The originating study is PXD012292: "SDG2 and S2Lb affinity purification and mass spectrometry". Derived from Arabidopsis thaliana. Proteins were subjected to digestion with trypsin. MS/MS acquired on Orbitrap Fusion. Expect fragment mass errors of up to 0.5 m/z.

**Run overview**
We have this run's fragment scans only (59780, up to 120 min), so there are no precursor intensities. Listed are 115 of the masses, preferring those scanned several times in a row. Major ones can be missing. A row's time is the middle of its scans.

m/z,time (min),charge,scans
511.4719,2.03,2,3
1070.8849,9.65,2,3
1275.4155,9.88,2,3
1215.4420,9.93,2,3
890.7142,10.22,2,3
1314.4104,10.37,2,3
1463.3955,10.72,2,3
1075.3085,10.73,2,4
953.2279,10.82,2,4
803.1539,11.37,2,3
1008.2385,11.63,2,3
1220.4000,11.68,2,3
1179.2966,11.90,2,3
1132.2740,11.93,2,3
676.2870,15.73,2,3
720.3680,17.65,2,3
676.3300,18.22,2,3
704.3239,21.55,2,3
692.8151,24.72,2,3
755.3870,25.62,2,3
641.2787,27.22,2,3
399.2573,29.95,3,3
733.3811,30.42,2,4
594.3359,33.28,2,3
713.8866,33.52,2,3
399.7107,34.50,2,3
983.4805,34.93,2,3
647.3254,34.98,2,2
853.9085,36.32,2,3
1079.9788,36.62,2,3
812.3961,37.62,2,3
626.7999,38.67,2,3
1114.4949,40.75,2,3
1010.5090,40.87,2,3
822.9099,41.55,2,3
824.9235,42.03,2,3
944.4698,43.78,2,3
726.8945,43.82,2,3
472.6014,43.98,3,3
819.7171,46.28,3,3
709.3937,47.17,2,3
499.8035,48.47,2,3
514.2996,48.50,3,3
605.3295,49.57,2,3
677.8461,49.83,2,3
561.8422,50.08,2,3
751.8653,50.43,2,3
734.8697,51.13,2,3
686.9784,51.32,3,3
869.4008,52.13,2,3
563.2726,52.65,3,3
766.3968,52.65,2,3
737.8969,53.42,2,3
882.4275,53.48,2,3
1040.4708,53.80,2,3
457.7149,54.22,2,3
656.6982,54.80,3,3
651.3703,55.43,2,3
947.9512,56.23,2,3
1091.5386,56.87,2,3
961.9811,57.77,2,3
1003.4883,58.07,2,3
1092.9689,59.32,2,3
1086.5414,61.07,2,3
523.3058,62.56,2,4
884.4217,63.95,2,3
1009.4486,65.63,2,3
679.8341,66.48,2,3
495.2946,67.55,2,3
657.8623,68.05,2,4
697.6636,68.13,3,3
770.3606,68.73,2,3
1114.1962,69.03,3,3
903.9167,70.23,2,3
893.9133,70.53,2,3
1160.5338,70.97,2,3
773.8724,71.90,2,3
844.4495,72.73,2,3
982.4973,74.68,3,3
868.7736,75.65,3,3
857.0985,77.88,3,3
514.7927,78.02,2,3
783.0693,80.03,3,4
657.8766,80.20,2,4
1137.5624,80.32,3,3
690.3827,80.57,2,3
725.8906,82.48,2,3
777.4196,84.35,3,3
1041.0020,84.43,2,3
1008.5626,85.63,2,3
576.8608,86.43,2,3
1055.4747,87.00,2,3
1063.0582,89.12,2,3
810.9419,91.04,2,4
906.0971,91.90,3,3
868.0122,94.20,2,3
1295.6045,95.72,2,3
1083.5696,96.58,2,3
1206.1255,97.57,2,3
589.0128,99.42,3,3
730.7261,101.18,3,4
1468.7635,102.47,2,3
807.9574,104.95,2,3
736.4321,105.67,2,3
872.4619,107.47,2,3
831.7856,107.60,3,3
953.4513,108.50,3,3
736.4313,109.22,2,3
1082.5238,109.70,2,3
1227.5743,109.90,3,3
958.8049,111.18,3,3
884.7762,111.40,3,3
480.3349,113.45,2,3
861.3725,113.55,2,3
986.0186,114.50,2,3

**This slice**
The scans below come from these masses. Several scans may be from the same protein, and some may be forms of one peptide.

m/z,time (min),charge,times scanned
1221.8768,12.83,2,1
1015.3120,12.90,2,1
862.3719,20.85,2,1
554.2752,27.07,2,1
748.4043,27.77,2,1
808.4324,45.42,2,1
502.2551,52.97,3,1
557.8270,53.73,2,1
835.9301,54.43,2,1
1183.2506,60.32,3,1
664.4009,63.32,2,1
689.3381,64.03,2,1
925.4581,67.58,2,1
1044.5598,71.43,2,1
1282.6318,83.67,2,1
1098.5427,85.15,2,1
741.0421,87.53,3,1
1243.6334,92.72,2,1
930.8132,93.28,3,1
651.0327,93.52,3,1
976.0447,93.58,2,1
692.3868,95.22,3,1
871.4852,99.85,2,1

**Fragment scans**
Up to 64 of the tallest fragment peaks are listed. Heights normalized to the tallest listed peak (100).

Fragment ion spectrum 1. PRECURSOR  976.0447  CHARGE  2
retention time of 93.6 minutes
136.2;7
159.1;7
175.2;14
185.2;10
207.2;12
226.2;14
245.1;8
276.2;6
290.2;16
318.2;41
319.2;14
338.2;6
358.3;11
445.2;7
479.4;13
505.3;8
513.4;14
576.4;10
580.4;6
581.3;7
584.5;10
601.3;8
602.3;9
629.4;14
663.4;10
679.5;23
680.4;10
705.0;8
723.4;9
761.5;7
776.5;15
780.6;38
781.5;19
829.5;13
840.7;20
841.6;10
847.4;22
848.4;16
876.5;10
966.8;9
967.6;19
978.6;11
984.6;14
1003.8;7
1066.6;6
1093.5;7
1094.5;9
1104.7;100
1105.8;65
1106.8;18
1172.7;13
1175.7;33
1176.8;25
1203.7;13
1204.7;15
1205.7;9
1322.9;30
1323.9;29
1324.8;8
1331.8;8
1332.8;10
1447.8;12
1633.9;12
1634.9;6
Assignment: SPSPFLFAPQVPVAPLQR
How sure: high
Could also be: none close
From: SNF1-related protein kinase regulatory subunit beta-1 (KINB1, Q84VQ1)
Ion assignments: 175.2 is y1, 185.2 is b2, 513.4 is y4, 584.5 is y5, 629.4 is b6, 776.5 is b7, 780.6 is y7, 781.5 is y7 isotope, 829.5 is b8-18, 840.7 is y15^2+, 847.4 is b8, 1104.7 is y10, 1105.8 is y10 isotope, 1175.7 is y11, 1176.8 is y11 isotope, 1322.9 is y12, 1323.9 is y12 isotope

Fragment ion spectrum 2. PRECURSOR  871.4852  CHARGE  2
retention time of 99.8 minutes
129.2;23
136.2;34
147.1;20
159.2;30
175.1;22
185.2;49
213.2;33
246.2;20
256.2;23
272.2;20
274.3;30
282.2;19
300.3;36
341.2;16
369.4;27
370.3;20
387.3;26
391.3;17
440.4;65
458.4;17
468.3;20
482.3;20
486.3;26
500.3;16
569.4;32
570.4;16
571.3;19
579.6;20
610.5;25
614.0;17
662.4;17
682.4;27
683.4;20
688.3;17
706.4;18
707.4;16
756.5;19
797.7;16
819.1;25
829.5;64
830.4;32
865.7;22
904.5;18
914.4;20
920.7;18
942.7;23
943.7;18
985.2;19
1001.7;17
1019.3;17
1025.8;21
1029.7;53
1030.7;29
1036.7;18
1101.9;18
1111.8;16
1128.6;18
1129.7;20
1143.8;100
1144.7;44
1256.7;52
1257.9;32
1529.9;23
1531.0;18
Assignment: VISWINSLFIEPAPR
How sure: high
Could also be: none close
From: Uncharacterized protein F14F8_60 (F14F8_60, Q9LFV8)
Ion assignments: 159.2 is imm W, 175.1 is y1, 185.2 is a2, 213.2 is b2, 272.2 is y2, 282.2 is b3-18, 300.3 is b3, 440.4 is y4, 458.4 is a4, 468.3 is b4-18, 486.3 is b4, 569.4 is y5, 571.3 is a5, 682.4 is y6, 829.5 is y7, 830.4 is y7 isotope, 942.7 is y8, 1029.7 is y9, 1030.7 is y9 isotope, 1143.8 is y10, 1144.7 is y10 isotope, 1256.7 is y11, 1257.9 is y11 isotope, 1529.9 is y13, 1531.0 is y13 isotope

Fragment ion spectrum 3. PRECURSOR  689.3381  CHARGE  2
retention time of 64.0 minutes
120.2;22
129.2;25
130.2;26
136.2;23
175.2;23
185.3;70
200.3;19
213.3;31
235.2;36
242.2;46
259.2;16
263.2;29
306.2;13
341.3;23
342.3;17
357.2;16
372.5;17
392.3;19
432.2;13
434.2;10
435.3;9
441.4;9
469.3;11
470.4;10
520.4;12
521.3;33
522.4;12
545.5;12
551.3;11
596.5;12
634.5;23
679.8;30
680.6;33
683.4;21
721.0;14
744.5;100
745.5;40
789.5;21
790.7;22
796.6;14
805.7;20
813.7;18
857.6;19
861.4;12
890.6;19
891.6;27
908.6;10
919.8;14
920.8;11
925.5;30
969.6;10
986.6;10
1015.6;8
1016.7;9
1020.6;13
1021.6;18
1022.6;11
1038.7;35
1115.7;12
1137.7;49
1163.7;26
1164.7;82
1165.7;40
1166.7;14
Assignment: DFEELPPGAFQK
How sure: fairly high
Could also be: none close
From: Transportin MOS14 (MOS14, Q8GUL2)
Ion assignments: 120.2 is imm F, 129.2 is y1-18, 130.2 is y1-17, 235.2 is a2, 263.2 is b2, 392.3 is b3, 521.3 is b4, 522.4 is b4 isotope, 634.5 is b5, 680.6 is precursor-18^2+, 744.5 is y7, 745.5 is y7 isotope, 857.6 is y8, 969.6 is y9-17, 986.6 is y9, 1115.7 is y10

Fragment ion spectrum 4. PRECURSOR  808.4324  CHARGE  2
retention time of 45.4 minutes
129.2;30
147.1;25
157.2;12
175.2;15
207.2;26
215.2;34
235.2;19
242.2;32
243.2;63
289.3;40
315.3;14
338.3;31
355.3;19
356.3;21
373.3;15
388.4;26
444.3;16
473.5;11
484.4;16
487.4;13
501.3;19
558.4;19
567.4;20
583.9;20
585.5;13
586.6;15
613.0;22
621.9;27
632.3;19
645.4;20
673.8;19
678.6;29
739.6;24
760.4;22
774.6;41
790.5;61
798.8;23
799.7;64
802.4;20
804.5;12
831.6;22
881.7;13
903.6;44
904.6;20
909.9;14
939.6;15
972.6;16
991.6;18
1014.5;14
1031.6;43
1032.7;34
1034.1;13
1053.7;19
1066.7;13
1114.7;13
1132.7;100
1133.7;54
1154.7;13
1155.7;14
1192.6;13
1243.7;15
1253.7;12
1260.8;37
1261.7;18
Assignment: ELLQTQEESAVVAAK
How sure: high
Could also be: none close
From: Transcription factor TCP14 (TCP14, Q93Z00)
Ion assignments: 129.2 is y1-18, 147.1 is y1, 215.2 is a2, 243.2 is b2, 289.3 is y3, 338.3 is b3-18, 356.3 is b3, 388.4 is y4, 484.4 is b4, 487.4 is y5, 558.4 is y6, 567.4 is b5-18, 585.5 is b5, 645.4 is y7, 774.6 is y8, 799.7 is precursor-18^2+, 903.6 is y9, 904.6 is y9 isotope, 1014.5 is y10-17, 1031.6 is y10, 1032.7 is y10 isotope, 1132.7 is y11, 1133.7 is y11 isotope, 1243.7 is y12-17, 1260.8 is y12, 1261.7 is y12 isotope

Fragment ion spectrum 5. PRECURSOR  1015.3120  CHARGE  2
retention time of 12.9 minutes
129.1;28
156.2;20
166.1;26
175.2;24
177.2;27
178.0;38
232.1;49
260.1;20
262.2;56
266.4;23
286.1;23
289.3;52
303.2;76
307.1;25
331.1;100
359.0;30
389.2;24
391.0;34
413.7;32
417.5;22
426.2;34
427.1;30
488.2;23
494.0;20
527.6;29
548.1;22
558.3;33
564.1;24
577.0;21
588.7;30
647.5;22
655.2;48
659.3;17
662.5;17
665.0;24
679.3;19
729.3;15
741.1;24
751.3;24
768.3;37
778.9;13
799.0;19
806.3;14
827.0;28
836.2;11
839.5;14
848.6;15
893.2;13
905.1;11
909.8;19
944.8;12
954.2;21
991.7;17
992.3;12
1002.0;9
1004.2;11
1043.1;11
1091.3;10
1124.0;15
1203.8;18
Assignment: unassigned

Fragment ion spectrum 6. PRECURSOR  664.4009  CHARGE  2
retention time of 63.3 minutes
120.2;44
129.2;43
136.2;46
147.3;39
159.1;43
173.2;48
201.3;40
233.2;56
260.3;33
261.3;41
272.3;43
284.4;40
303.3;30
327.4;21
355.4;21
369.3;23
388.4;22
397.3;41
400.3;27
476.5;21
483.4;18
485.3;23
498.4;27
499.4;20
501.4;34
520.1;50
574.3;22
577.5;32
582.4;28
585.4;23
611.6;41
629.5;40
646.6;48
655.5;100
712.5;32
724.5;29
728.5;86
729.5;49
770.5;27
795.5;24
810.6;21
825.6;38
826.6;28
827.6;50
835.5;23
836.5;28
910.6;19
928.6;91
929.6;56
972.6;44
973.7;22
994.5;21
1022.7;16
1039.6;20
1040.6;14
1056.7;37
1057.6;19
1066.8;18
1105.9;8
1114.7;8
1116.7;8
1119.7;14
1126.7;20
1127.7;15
Assignment: TGLQTVVQAGLLK
How sure: high
Could also be: none close
From: SAM-dependent MTase RsmB/NOP-type domain-containing protein (Q9LK54)
Ion assignments: 129.2 is y1-18, 147.3 is y1, 159.1 is b2, 260.3 is y2, 272.3 is b3, 355.4 is y3-18, 400.3 is b4, 483.4 is b5-18 or y5-18, 501.4 is y5, 582.4 is b6-18, 585.4 is y11^2+, 629.5 is y6, 655.5 is precursor-18^2+, 728.5 is y7, 729.5 is y7 isotope, 810.6 is y8-17, 827.6 is y8, 910.6 is y9-18, 928.6 is y9, 929.6 is y9 isotope, 1056.7 is y10, 1057.6 is y10 isotope

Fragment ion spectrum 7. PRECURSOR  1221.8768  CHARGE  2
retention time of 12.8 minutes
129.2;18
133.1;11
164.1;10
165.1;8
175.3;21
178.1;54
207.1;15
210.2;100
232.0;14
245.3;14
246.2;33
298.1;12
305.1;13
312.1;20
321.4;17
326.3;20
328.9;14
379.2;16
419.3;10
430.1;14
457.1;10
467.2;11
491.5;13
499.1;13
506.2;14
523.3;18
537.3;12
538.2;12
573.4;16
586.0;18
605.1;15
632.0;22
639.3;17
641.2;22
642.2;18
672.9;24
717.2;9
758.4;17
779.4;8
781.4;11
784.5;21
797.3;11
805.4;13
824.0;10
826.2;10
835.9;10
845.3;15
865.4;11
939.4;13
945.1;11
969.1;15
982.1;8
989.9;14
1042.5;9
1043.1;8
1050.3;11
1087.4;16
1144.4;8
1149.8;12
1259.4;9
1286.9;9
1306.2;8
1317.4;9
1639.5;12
Assignment: unassigned

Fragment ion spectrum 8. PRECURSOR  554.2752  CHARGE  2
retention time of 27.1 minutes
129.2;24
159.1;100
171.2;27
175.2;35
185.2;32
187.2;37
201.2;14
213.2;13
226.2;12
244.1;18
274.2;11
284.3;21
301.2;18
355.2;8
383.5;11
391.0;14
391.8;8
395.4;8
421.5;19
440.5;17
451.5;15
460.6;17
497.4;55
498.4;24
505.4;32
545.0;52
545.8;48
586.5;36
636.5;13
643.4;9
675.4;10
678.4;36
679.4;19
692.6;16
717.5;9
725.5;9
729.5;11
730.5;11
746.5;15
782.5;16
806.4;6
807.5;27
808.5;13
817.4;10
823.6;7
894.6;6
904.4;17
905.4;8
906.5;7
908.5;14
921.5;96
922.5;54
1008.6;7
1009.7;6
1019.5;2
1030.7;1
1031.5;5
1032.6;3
Assignment: SVNEEQFVR
How sure: high
Could also be: none close
From: Transportin MOS14 (MOS14, Q8GUL2)
Ion assignments: 159.1 is a2, 175.2 is y1, 187.2 is b2, 274.2 is y2, 284.3 is b3-17, 301.2 is b3, 395.4 is y6-18^2+, 545.0 is precursor-18^2+, 678.4 is y5, 679.4 is y5 isotope, 806.4 is a7, 807.5 is y6, 808.5 is y6 isotope, 817.4 is b7-17, 904.4 is y7-17, 905.4 is y7-17 isotope, 921.5 is y7, 922.5 is y7 isotope

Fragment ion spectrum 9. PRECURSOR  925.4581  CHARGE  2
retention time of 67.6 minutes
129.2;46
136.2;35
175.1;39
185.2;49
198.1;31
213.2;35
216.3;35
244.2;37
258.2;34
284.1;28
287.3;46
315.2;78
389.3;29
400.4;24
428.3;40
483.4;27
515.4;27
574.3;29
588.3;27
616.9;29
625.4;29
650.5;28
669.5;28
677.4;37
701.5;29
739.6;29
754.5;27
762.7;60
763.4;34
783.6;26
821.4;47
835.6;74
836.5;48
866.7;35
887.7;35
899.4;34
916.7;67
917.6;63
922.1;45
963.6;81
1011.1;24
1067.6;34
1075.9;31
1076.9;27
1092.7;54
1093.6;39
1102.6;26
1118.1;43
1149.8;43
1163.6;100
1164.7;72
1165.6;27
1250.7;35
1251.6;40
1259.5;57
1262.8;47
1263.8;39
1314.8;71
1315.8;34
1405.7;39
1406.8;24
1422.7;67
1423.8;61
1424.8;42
Assignment: GSAVIC[Carbamidomethyl]VAEGAGQNFLEK
How sure: high
Could also be: none close
From: ATP-dependent 6-phosphofructokinase 5, chloroplastic (PFK5, Q8VYN6)
Ion assignments: 129.2 is y1-18, 198.1 is b3-18, 216.3 is b3, 287.3 is a4, 315.2 is b4, 389.3 is y3, 400.4 is a5, 428.3 is b5, 588.3 is b6, 650.5 is y5, 669.5 is b7-18, 835.6 is y7, 836.5 is y7 isotope, 887.7 is b9, 916.7 is precursor-18^2+, 963.6 is y9, 1092.7 is y10, 1093.6 is y10 isotope, 1163.6 is y11, 1164.7 is y11 isotope, 1262.8 is y12, 1263.8 is y12 isotope, 1314.8 is b14, 1315.8 is b14 isotope, 1422.7 is y13, 1423.8 is y13 isotope

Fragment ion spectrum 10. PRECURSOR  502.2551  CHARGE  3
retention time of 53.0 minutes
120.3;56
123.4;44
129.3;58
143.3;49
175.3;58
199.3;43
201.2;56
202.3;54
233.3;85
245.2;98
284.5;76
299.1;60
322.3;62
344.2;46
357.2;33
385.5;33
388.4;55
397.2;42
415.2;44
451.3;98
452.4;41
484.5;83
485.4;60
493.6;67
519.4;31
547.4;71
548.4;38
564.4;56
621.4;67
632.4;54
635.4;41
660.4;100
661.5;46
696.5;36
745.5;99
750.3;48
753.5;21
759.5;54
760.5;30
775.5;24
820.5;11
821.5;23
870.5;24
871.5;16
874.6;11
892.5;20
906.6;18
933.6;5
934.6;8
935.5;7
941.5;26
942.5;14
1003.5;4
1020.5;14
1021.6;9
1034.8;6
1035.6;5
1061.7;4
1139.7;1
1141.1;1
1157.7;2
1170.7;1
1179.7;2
Assignment: LSFHQAADAIEFR
How sure: high
Could also be: none close
From: Uncharacterized protein F14F8_60 (F14F8_60, Q9LFV8)
Ion assignments: 120.3 is imm F, 175.3 is y1, 201.2 is b2, 322.3 is y2, 451.3 is y3, 452.4 is y3 isotope, 564.4 is y4, 635.4 is y5, 696.5 is y12^2+, 750.3 is y6, 821.5 is y7, 870.5 is b8, 871.5 is b8 isotope, 874.6 is y8-18, 892.5 is y8, 941.5 is b9, 942.5 is b9 isotope, 1003.5 is y9-17, 1020.5 is y9, 1021.6 is y9 isotope, 1157.7 is y10

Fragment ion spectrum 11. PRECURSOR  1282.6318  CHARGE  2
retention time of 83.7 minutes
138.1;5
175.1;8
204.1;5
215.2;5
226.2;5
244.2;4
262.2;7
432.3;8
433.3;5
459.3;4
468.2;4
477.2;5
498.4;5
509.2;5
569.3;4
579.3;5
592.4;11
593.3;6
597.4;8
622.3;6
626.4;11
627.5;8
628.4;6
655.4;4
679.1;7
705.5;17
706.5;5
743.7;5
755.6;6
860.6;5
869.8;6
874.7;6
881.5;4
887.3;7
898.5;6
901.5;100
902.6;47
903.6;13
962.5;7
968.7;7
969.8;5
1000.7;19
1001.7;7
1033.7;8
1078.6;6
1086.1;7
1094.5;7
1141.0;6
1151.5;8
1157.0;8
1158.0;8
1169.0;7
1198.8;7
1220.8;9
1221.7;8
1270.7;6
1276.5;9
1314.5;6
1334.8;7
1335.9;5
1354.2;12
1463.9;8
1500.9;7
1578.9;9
Assignment: TIAETVGNTVDENGYVPVIC[Carbamidomethyl]GLSR
How sure: high
Could also be: none close
From: 2-isopropylmalate synthase 1, chloroplastic (IPMS1, Q9LPR4) (or a close relative)
Ion assignments: 175.1 is y1, 215.2 is b2, 244.2 is y2-18, 262.2 is y2, 432.3 is y4, 498.4 is b5-18, 592.4 is y5, 597.4 is b6-18, 705.5 is y6, 706.5 is y6 isotope, 901.5 is y8, 902.6 is y8 isotope, 968.7 is b10-18, 969.8 is b10-18 isotope, 1000.7 is y9, 1001.7 is y9 isotope, 1220.8 is y11, 1221.7 is y11 isotope, 1334.8 is y12, 1335.9 is y12 isotope, 1463.9 is y13, 1578.9 is y14

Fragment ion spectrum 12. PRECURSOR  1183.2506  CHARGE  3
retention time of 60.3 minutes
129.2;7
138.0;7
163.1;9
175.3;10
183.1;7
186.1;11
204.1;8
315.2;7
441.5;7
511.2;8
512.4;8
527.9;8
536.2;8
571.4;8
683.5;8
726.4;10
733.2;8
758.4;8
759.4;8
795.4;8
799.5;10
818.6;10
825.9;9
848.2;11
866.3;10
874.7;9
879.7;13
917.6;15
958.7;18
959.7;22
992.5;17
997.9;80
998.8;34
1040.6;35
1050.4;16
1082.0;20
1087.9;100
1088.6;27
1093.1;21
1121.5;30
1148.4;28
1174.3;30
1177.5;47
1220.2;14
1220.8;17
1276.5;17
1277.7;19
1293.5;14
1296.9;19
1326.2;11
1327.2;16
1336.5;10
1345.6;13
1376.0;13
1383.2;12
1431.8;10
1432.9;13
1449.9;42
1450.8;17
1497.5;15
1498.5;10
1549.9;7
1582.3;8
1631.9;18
Assignment: ANTPGIENVVISTHC[Carbamidomethyl]QNDLGLSTANTLSGAHAGAR via the M+1 peak
How sure: medium
Could also be: none close
From: 2-isopropylmalate synthase 1, chloroplastic (IPMS1, Q9LPR4), if the peptide is right
Ion assignments: 175.3 is y1, 186.1 is b2, 441.5 is b5, 511.2 is y5, 527.9 is y11^2+, 536.2 is b6-18, 571.4 is y18^3+, 683.5 is b7, 726.4 is y8, 917.6 is y27^3+, 1087.9 is y32^3+, 1121.5 is y33^3+, 1220.2 is y24^2+, 1276.5 is y25^2+, 1326.2 is y26^2+, 1345.6 is b26-18^2+, 1376.0 is y27^2+, 1432.9 is y28^2+, 1497.5 is y29^2+, 1582.3 is y31^2+

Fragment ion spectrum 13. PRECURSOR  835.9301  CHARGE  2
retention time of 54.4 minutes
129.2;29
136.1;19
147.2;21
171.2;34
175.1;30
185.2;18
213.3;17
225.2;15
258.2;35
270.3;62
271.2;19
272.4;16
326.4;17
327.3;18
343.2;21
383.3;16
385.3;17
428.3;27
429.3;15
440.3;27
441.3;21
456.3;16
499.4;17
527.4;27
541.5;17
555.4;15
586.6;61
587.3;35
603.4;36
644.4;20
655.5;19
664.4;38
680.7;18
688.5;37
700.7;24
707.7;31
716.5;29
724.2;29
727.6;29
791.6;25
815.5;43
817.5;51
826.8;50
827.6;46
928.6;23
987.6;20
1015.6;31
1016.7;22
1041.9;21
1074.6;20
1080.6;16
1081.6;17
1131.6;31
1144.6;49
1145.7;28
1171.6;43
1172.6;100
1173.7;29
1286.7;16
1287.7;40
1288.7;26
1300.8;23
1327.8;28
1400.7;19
Assignment: AADLGVESIVIGM[Oxidation]SHR
How sure: high
Could also be: none close
From: 2-oxoglutarate dehydrogenase, mitochondrial (At3g55410, F4IWV2)
Ion assignments: 175.1 is y1, 258.2 is b3, 343.2 is a4, 428.3 is b5, 499.4 is a6, 527.4 is b6, 603.4 is y5, 707.7 is y13^2+, 716.5 is y6, 791.6 is y15-18^2+, 815.5 is y7, 826.8 is precursor-18^2+, 928.6 is y8, 1015.6 is y9, 1016.7 is y9 isotope, 1144.6 is y10, 1145.7 is y10 isotope, 1300.8 is y12

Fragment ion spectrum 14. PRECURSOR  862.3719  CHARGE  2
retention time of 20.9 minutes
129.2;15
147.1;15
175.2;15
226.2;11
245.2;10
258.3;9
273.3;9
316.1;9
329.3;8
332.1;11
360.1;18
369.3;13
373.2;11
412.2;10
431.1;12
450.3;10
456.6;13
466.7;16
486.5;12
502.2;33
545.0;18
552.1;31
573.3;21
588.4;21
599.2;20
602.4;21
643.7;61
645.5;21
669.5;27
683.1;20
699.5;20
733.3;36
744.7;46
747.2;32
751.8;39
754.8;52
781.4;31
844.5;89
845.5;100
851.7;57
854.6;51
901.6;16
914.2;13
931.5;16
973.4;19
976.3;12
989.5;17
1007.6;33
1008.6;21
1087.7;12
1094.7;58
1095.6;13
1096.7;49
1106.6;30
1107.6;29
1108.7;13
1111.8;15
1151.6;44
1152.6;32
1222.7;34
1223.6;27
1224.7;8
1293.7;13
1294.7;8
Assignment: DEDAAAGSGGADVTSSSAR
How sure: fairly high
Could also be: none close
From: SNF1-related protein kinase regulatory subunit beta-1 (KINB1, Q84VQ1)
Ion assignments: 175.2 is y1, 245.2 is b2, 332.1 is a3, 360.1 is b3, 431.1 is b4, 502.2 is b5, 573.3 is b6, 602.4 is a7, 683.1 is y16^2+, 989.5 is y11-18, 1007.6 is y11, 1008.6 is y11 isotope, 1094.7 is y12, 1095.6 is y12 isotope, 1151.6 is y13, 1152.6 is y13 isotope, 1222.7 is y14, 1223.6 is y14 isotope, 1293.7 is y15, 1294.7 is y15 isotope

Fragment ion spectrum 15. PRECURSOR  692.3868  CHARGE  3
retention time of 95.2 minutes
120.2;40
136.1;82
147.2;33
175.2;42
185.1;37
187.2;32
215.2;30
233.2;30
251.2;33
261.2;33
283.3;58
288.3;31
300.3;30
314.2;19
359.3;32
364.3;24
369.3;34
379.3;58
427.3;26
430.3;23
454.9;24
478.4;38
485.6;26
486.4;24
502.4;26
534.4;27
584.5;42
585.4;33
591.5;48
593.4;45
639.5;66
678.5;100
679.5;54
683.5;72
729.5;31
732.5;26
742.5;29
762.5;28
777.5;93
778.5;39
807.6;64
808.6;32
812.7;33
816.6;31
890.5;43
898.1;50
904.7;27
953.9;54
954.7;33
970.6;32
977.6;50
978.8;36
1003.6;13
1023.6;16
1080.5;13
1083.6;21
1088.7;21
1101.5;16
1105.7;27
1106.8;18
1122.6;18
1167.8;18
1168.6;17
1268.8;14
Assignment: LHIFQPAYQSLVSLVGFR
How sure: high
Could also be: none close
From: Transportin MOS14 (MOS14, Q8GUL2)
Ion assignments: 120.2 is imm F, 136.1 is imm Y, 175.2 is y1, 251.2 is b2, 364.3 is b3, 379.3 is y3, 478.4 is y4, 591.5 is y5, 593.4 is b10^2+, 639.5 is b5, 678.5 is y6, 679.5 is y6 isotope, 777.5 is y7, 778.5 is y7 isotope, 807.6 is b7, 808.6 is b7 isotope, 890.5 is y8, 970.6 is b8, 977.6 is y9, 978.8 is y9 isotope, 1088.7 is y10-17, 1105.7 is y10, 1106.8 is y10 isotope, 1167.8 is b10-18, 1268.8 is y11

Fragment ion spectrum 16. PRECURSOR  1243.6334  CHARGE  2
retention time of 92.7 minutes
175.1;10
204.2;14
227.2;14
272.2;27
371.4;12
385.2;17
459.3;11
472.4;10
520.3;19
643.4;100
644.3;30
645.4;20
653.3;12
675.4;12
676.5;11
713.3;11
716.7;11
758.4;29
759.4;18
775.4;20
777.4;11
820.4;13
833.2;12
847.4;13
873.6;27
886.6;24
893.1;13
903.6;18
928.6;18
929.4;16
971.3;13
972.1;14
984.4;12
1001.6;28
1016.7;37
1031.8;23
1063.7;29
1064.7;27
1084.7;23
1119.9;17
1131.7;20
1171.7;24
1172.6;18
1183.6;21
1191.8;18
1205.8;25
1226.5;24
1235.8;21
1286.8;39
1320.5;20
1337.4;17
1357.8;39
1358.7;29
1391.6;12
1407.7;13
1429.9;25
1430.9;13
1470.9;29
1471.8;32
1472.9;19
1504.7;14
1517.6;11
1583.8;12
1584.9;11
Assignment: AAELYNLQILADGIQDDPGNVTR
How sure: high
Could also be: none close
From: Arogenate dehydratase 4, chloroplastic (ADT4, O22241)
Ion assignments: 272.2 is b3, 385.2 is b4, 472.4 is y4-17, 520.3 is a5, 643.4 is y6, 644.3 is y6 isotope, 758.4 is y7 or b7-17, 775.4 is b7, 873.6 is y8, 886.6 is b8-17, 903.6 is b8, 1001.6 is y9, 1016.7 is b9, 1171.7 is y11, 1172.6 is y11 isotope, 1286.8 is y12, 1357.8 is y13, 1358.7 is y13 isotope, 1470.9 is y14, 1471.8 is y14 isotope, 1583.8 is y15, 1584.9 is y15 isotope

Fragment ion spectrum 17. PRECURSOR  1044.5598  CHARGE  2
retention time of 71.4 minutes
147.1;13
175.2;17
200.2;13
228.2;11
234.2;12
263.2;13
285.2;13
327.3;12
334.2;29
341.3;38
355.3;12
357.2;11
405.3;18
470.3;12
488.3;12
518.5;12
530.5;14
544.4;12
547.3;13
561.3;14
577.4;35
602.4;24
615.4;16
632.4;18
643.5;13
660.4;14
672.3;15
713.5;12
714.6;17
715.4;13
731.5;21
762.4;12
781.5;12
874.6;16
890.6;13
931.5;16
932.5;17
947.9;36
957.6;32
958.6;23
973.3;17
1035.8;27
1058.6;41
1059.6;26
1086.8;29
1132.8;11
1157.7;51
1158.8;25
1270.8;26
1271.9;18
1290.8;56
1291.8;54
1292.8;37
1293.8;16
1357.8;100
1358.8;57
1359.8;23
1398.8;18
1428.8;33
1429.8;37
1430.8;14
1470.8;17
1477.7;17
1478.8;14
Assignment: VYAVNIAPQEIQGQPFVSK
How sure: high
Could also be: none close
From: Uncharacterized protein F15G16.80 (F15G16.80, Q9M369)
Ion assignments: 147.1 is y1, 234.2 is y2, 263.2 is b2, 334.2 is b3, 405.3 is a4, 547.3 is b5, 577.4 is y5, 632.4 is a6, 643.5 is b6-17, 660.4 is b6, 713.5 is b7-18, 731.5 is b7, 762.4 is y7, 890.6 is y8, 1035.8 is precursor-18^2+, 1132.8 is y10, 1357.8 is y12, 1358.8 is y12 isotope, 1428.8 is y13

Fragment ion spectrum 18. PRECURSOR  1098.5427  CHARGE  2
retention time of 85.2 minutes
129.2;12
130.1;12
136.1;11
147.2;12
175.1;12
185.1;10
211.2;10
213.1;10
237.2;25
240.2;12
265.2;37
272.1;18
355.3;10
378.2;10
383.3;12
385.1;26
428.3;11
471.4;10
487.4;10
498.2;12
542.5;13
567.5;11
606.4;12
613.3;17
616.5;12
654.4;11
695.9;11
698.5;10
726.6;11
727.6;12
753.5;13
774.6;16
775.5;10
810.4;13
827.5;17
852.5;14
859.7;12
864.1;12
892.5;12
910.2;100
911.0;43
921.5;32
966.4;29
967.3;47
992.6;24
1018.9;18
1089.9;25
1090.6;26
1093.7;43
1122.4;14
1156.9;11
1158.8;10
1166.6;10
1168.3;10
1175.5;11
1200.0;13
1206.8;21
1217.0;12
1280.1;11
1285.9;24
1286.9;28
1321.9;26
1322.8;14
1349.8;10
Assignment: TYLPDGDIDLTAFSANQNLK
How sure: high
Could also be: none close
From: Uncharacterized protein F15G16.80 (F15G16.80, Q9M369)
Ion assignments: 129.2 is y1-18, 136.1 is imm Y, 147.2 is y1, 237.2 is a2, 265.2 is b2, 378.2 is b3, 616.5 is y5, 774.6 is y7, 910.2 is y17^2+, 921.5 is y8, 992.6 is y9, 1089.9 is precursor-18^2+, 1093.7 is y10, 1206.8 is y11, 1321.9 is y12, 1322.8 is y12 isotope

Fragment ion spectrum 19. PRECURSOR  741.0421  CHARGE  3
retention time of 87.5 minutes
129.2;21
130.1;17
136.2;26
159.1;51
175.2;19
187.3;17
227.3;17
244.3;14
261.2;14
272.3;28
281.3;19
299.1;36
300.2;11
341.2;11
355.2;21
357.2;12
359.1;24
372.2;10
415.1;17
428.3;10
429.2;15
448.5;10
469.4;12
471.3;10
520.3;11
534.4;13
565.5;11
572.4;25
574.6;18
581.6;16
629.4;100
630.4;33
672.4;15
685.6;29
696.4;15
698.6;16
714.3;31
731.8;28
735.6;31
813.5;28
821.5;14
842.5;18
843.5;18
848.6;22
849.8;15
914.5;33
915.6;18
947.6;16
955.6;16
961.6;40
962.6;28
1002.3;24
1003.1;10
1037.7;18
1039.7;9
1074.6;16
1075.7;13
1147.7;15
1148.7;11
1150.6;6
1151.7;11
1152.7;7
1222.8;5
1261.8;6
Assignment: KYLDSLAGLWC[Carbamidomethyl]TALGGNEPR
How sure: high
Could also be: none close
From: Gamma-aminobutyrate transaminase POP2, mitochondrial (POP2, Q94CE5)
Ion assignments: 136.2 is imm Y, 159.1 is imm W, 175.2 is y1, 272.3 is y2, 520.3 is b4, 565.5 is b10-18^2+, 572.4 is y5, 574.6 is b10^2+, 629.4 is y6, 630.4 is y6 isotope, 813.5 is y8, 848.6 is b8, 849.8 is b8 isotope, 914.5 is y9, 915.6 is y9 isotope, 961.6 is b9, 962.6 is b9 isotope, 1074.6 is y10, 1075.7 is y10 isotope, 1147.7 is b10, 1148.7 is b10 isotope

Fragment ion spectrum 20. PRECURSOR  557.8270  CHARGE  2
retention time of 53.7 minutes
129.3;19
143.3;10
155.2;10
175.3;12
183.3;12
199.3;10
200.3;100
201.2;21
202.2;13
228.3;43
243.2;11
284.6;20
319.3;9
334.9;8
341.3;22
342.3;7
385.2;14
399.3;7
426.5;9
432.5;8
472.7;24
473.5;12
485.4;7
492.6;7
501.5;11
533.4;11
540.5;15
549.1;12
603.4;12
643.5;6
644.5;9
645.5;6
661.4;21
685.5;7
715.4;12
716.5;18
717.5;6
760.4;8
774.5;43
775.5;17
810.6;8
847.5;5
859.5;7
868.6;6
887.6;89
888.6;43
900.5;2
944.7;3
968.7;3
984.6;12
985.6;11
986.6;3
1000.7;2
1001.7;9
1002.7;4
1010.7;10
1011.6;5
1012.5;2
Assignment: NILLQTIGDK
How sure: high
Could also be: none close
From: V-type proton ATPase subunit a3 (VHA-a3, Q8W4S4)
Ion assignments: 200.3 is a2, 228.3 is b2, 319.3 is y3, 341.3 is b3, 432.5 is y4, 533.4 is y5, 549.1 is precursor-18^2+, 643.5 is y6-18, 661.4 is y6, 774.5 is y7, 775.5 is y7 isotope, 887.6 is y8, 888.6 is y8 isotope, 968.7 is b9, 1000.7 is y9

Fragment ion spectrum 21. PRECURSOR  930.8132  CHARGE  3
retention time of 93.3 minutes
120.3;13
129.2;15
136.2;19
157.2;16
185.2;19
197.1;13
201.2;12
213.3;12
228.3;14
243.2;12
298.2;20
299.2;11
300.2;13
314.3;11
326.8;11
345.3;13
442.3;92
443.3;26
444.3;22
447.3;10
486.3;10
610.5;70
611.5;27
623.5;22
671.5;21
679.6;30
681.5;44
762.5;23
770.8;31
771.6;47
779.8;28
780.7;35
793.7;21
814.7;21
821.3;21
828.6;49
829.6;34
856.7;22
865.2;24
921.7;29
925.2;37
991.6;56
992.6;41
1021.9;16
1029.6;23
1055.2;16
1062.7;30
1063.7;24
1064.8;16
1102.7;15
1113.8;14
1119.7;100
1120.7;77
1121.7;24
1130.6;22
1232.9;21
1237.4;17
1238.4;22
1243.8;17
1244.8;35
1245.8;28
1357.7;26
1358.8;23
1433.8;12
Assignment: AIIGFHGFADTNLNSLGAYFAPAPPTK
How sure: high
Could also be: none close
From: Jacalin-related lectin 4 (JAL4, Q9LQ31)
Ion assignments: 120.3 is imm F, 129.2 is y1-18, 136.2 is imm Y, 157.2 is a2, 185.2 is b2, 298.2 is b3, 345.3 is y3, 442.3 is y4, 443.3 is y4 isotope, 610.5 is y6, 679.6 is b13^2+, 681.5 is y7, 828.6 is y8, 829.6 is y8 isotope, 865.2 is b17^2+, 925.2 is precursor-18^3+, 991.6 is y9, 992.6 is y9 isotope, 1029.6 is b10, 1062.7 is y10, 1063.7 is y10 isotope, 1102.7 is y11-17 or a11, 1119.7 is y11, 1120.7 is y11 isotope, 1130.6 is b11, 1232.9 is y12, 1238.4 is y24-18^2+, 1244.8 is b12, 1245.8 is b12 isotope, 1357.7 is b13, 1358.8 is b13 isotope, 1433.8 is y14

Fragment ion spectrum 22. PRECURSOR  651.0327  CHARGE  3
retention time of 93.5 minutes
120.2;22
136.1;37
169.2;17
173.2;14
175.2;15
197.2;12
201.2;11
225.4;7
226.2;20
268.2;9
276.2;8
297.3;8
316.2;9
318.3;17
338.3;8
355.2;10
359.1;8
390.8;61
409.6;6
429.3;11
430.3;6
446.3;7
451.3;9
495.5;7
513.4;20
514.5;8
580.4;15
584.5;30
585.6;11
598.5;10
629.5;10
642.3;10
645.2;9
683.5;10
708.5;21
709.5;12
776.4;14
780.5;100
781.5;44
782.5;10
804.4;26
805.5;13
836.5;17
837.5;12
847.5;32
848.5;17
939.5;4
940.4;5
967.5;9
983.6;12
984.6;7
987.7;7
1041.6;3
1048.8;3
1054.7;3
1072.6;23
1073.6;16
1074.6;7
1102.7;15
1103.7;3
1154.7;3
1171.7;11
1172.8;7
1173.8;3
Same neutral mass as scan 1, at another charge and at about the same time. Recurring here: scan 1's b6, b7, b8, y1, y4, y5 and y7.
Assignment: SPSPFLFAPQVPVAPLQR
How sure: high
Could also be: none close
From: SNF1-related protein kinase regulatory subunit beta-1 (KINB1, Q84VQ1)
Ion assignments: 120.2 is imm F, 175.2 is y1, 390.8 is y7^2+, 513.4 is y4, 514.5 is y4 isotope, 584.5 is y5, 585.6 is y5 isotope, 629.5 is b6, 645.2 is precursor-18^3+, 683.5 is y6, 776.4 is b7, 780.5 is y7, 781.5 is y7 isotope, 847.5 is b8, 848.5 is b8 isotope, 1072.6 is b10, 1073.6 is b10 isotope, 1154.7 is b11-17, 1171.7 is b11, 1172.8 is b11 isotope

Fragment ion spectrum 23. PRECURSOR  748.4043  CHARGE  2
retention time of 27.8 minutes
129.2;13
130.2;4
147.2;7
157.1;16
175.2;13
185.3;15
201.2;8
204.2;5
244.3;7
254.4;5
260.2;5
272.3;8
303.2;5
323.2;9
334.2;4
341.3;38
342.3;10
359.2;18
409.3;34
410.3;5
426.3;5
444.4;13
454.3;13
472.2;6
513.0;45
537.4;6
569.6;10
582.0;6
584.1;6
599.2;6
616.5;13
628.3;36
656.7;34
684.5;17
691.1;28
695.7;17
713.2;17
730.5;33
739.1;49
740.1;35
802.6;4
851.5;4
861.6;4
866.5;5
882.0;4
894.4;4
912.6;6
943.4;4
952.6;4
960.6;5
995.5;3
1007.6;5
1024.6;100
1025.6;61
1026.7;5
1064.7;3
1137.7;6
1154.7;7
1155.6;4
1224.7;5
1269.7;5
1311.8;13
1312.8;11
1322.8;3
Assignment: AISSLPENFKPHR
How sure: high
Could also be: none close
From: 2-oxoglutarate dehydrogenase, mitochondrial (At3g55410, F4IWV2)
Ion assignments: 157.1 is a2 or y1-18, 175.2 is y1, 185.3 is b2, 244.3 is a3, 272.3 is b3, 341.3 is b4-18, 359.2 is b4, 409.3 is y3, 410.3 is y3 isotope, 444.4 is a5, 454.3 is b5-18, 472.2 is b5, 513.0 is y8^2+, 537.4 is y4, 569.6 is y9^2+, 656.7 is y11^2+, 684.5 is y5, 713.2 is y12^2+, 739.1 is precursor-18^2+, 1007.6 is y8-17, 1024.6 is y8, 1025.6 is y8 isotope, 1137.7 is y9, 1224.7 is y10, 1311.8 is y11, 1312.8 is y11 isotope

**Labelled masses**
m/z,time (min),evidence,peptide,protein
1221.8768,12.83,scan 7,unassigned,-
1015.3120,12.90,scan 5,unassigned,-
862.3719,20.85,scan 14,DEDAAAGSGGADVTSSSAR,KINB1
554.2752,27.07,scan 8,SVNEEQFVR,MOS14
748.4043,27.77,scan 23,AISSLPENFKPHR,"2-oxoglutarate dehydrogenase, mitochondrial (F4IWV2)"
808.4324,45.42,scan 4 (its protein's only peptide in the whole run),ELLQTQEESAVVAAK,TCP14 (rests on one peptide)
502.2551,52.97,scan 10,LSFHQAADAIEFR,Uncharacterized protein F14F8_60 (Q9LFV8)
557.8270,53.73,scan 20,NILLQTIGDK,VHA-a3
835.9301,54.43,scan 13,AADLGVESIVIGM[Oxidation]SHR,"2-oxoglutarate dehydrogenase, mitochondrial (F4IWV2)"
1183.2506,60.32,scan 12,ANTPGIENVVISTHC[Carbamidomethyl]QNDLGLSTANTLSGAHAGAR via the M+1 peak (uncertain),"IPMS1, if the peptide is right"
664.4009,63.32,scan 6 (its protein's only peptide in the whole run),TGLQTVVQAGLLK,SAM-dependent MTase RsmB/NOP-type domain-containing protein (Q9LK54) (rests on one peptide)
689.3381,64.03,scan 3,DFEELPPGAFQK,MOS14
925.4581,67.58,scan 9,GSAVIC[Carbamidomethyl]VAEGAGQNFLEK,PFK5
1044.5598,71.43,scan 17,VYAVNIAPQEIQGQPFVSK,F15G16.80
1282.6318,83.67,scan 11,TIAETVGNTVDENGYVPVIC[Carbamidomethyl]GLSR,IPMS1 (or a close relative)
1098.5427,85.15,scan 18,TYLPDGDIDLTAFSANQNLK,F15G16.80
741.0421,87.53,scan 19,KYLDSLAGLWC[Carbamidomethyl]TALGGNEPR,POP2
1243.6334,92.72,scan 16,AAELYNLQILADGIQDDPGNVTR,ADT4
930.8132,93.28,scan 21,AIIGFHGFADTNLNSLGAYFAPAPPTK,JAL4
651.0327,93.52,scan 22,SPSPFLFAPQVPVAPLQR,KINB1
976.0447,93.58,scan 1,SPSPFLFAPQVPVAPLQR,KINB1
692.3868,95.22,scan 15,LHIFQPAYQSLVSLVGFR,MOS14
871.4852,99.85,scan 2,VISWINSLFIEPAPR,Uncharacterized protein F14F8_60 (Q9LFV8)

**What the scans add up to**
- Scans 1, 14 and 22: 2 peptides of SNF1-related protein kinase regulatory subunit beta-1 (KINB1, Q84VQ1). These scans cover residues 8-26 and 57-74 of its 283 residues.
- Scans 2 and 10: 2 peptides of Uncharacterized protein F14F8_60 (F14F8_60, Q9LFV8). These scans cover residues 624-636 and 1065-1079 of its 2163 residues.
- Scans 3, 8 and 15: 3 peptides of Transportin MOS14 (MOS14, Q8GUL2). These scans cover residues 71-82, 370-387 and 824-832 of its 958 residues.
- Scans 13 and 23: 2 peptides of 2-oxoglutarate dehydrogenase, mitochondrial (At3g55410, F4IWV2). These scans cover residues 282-297 and 604-616 of its 1017 residues.
- Scans 17 and 18: 2 peptides of Uncharacterized protein F15G16.80 (F15G16.80, Q9M369). These scans cover residues 93-112 and 295-313 of its 1388 residues.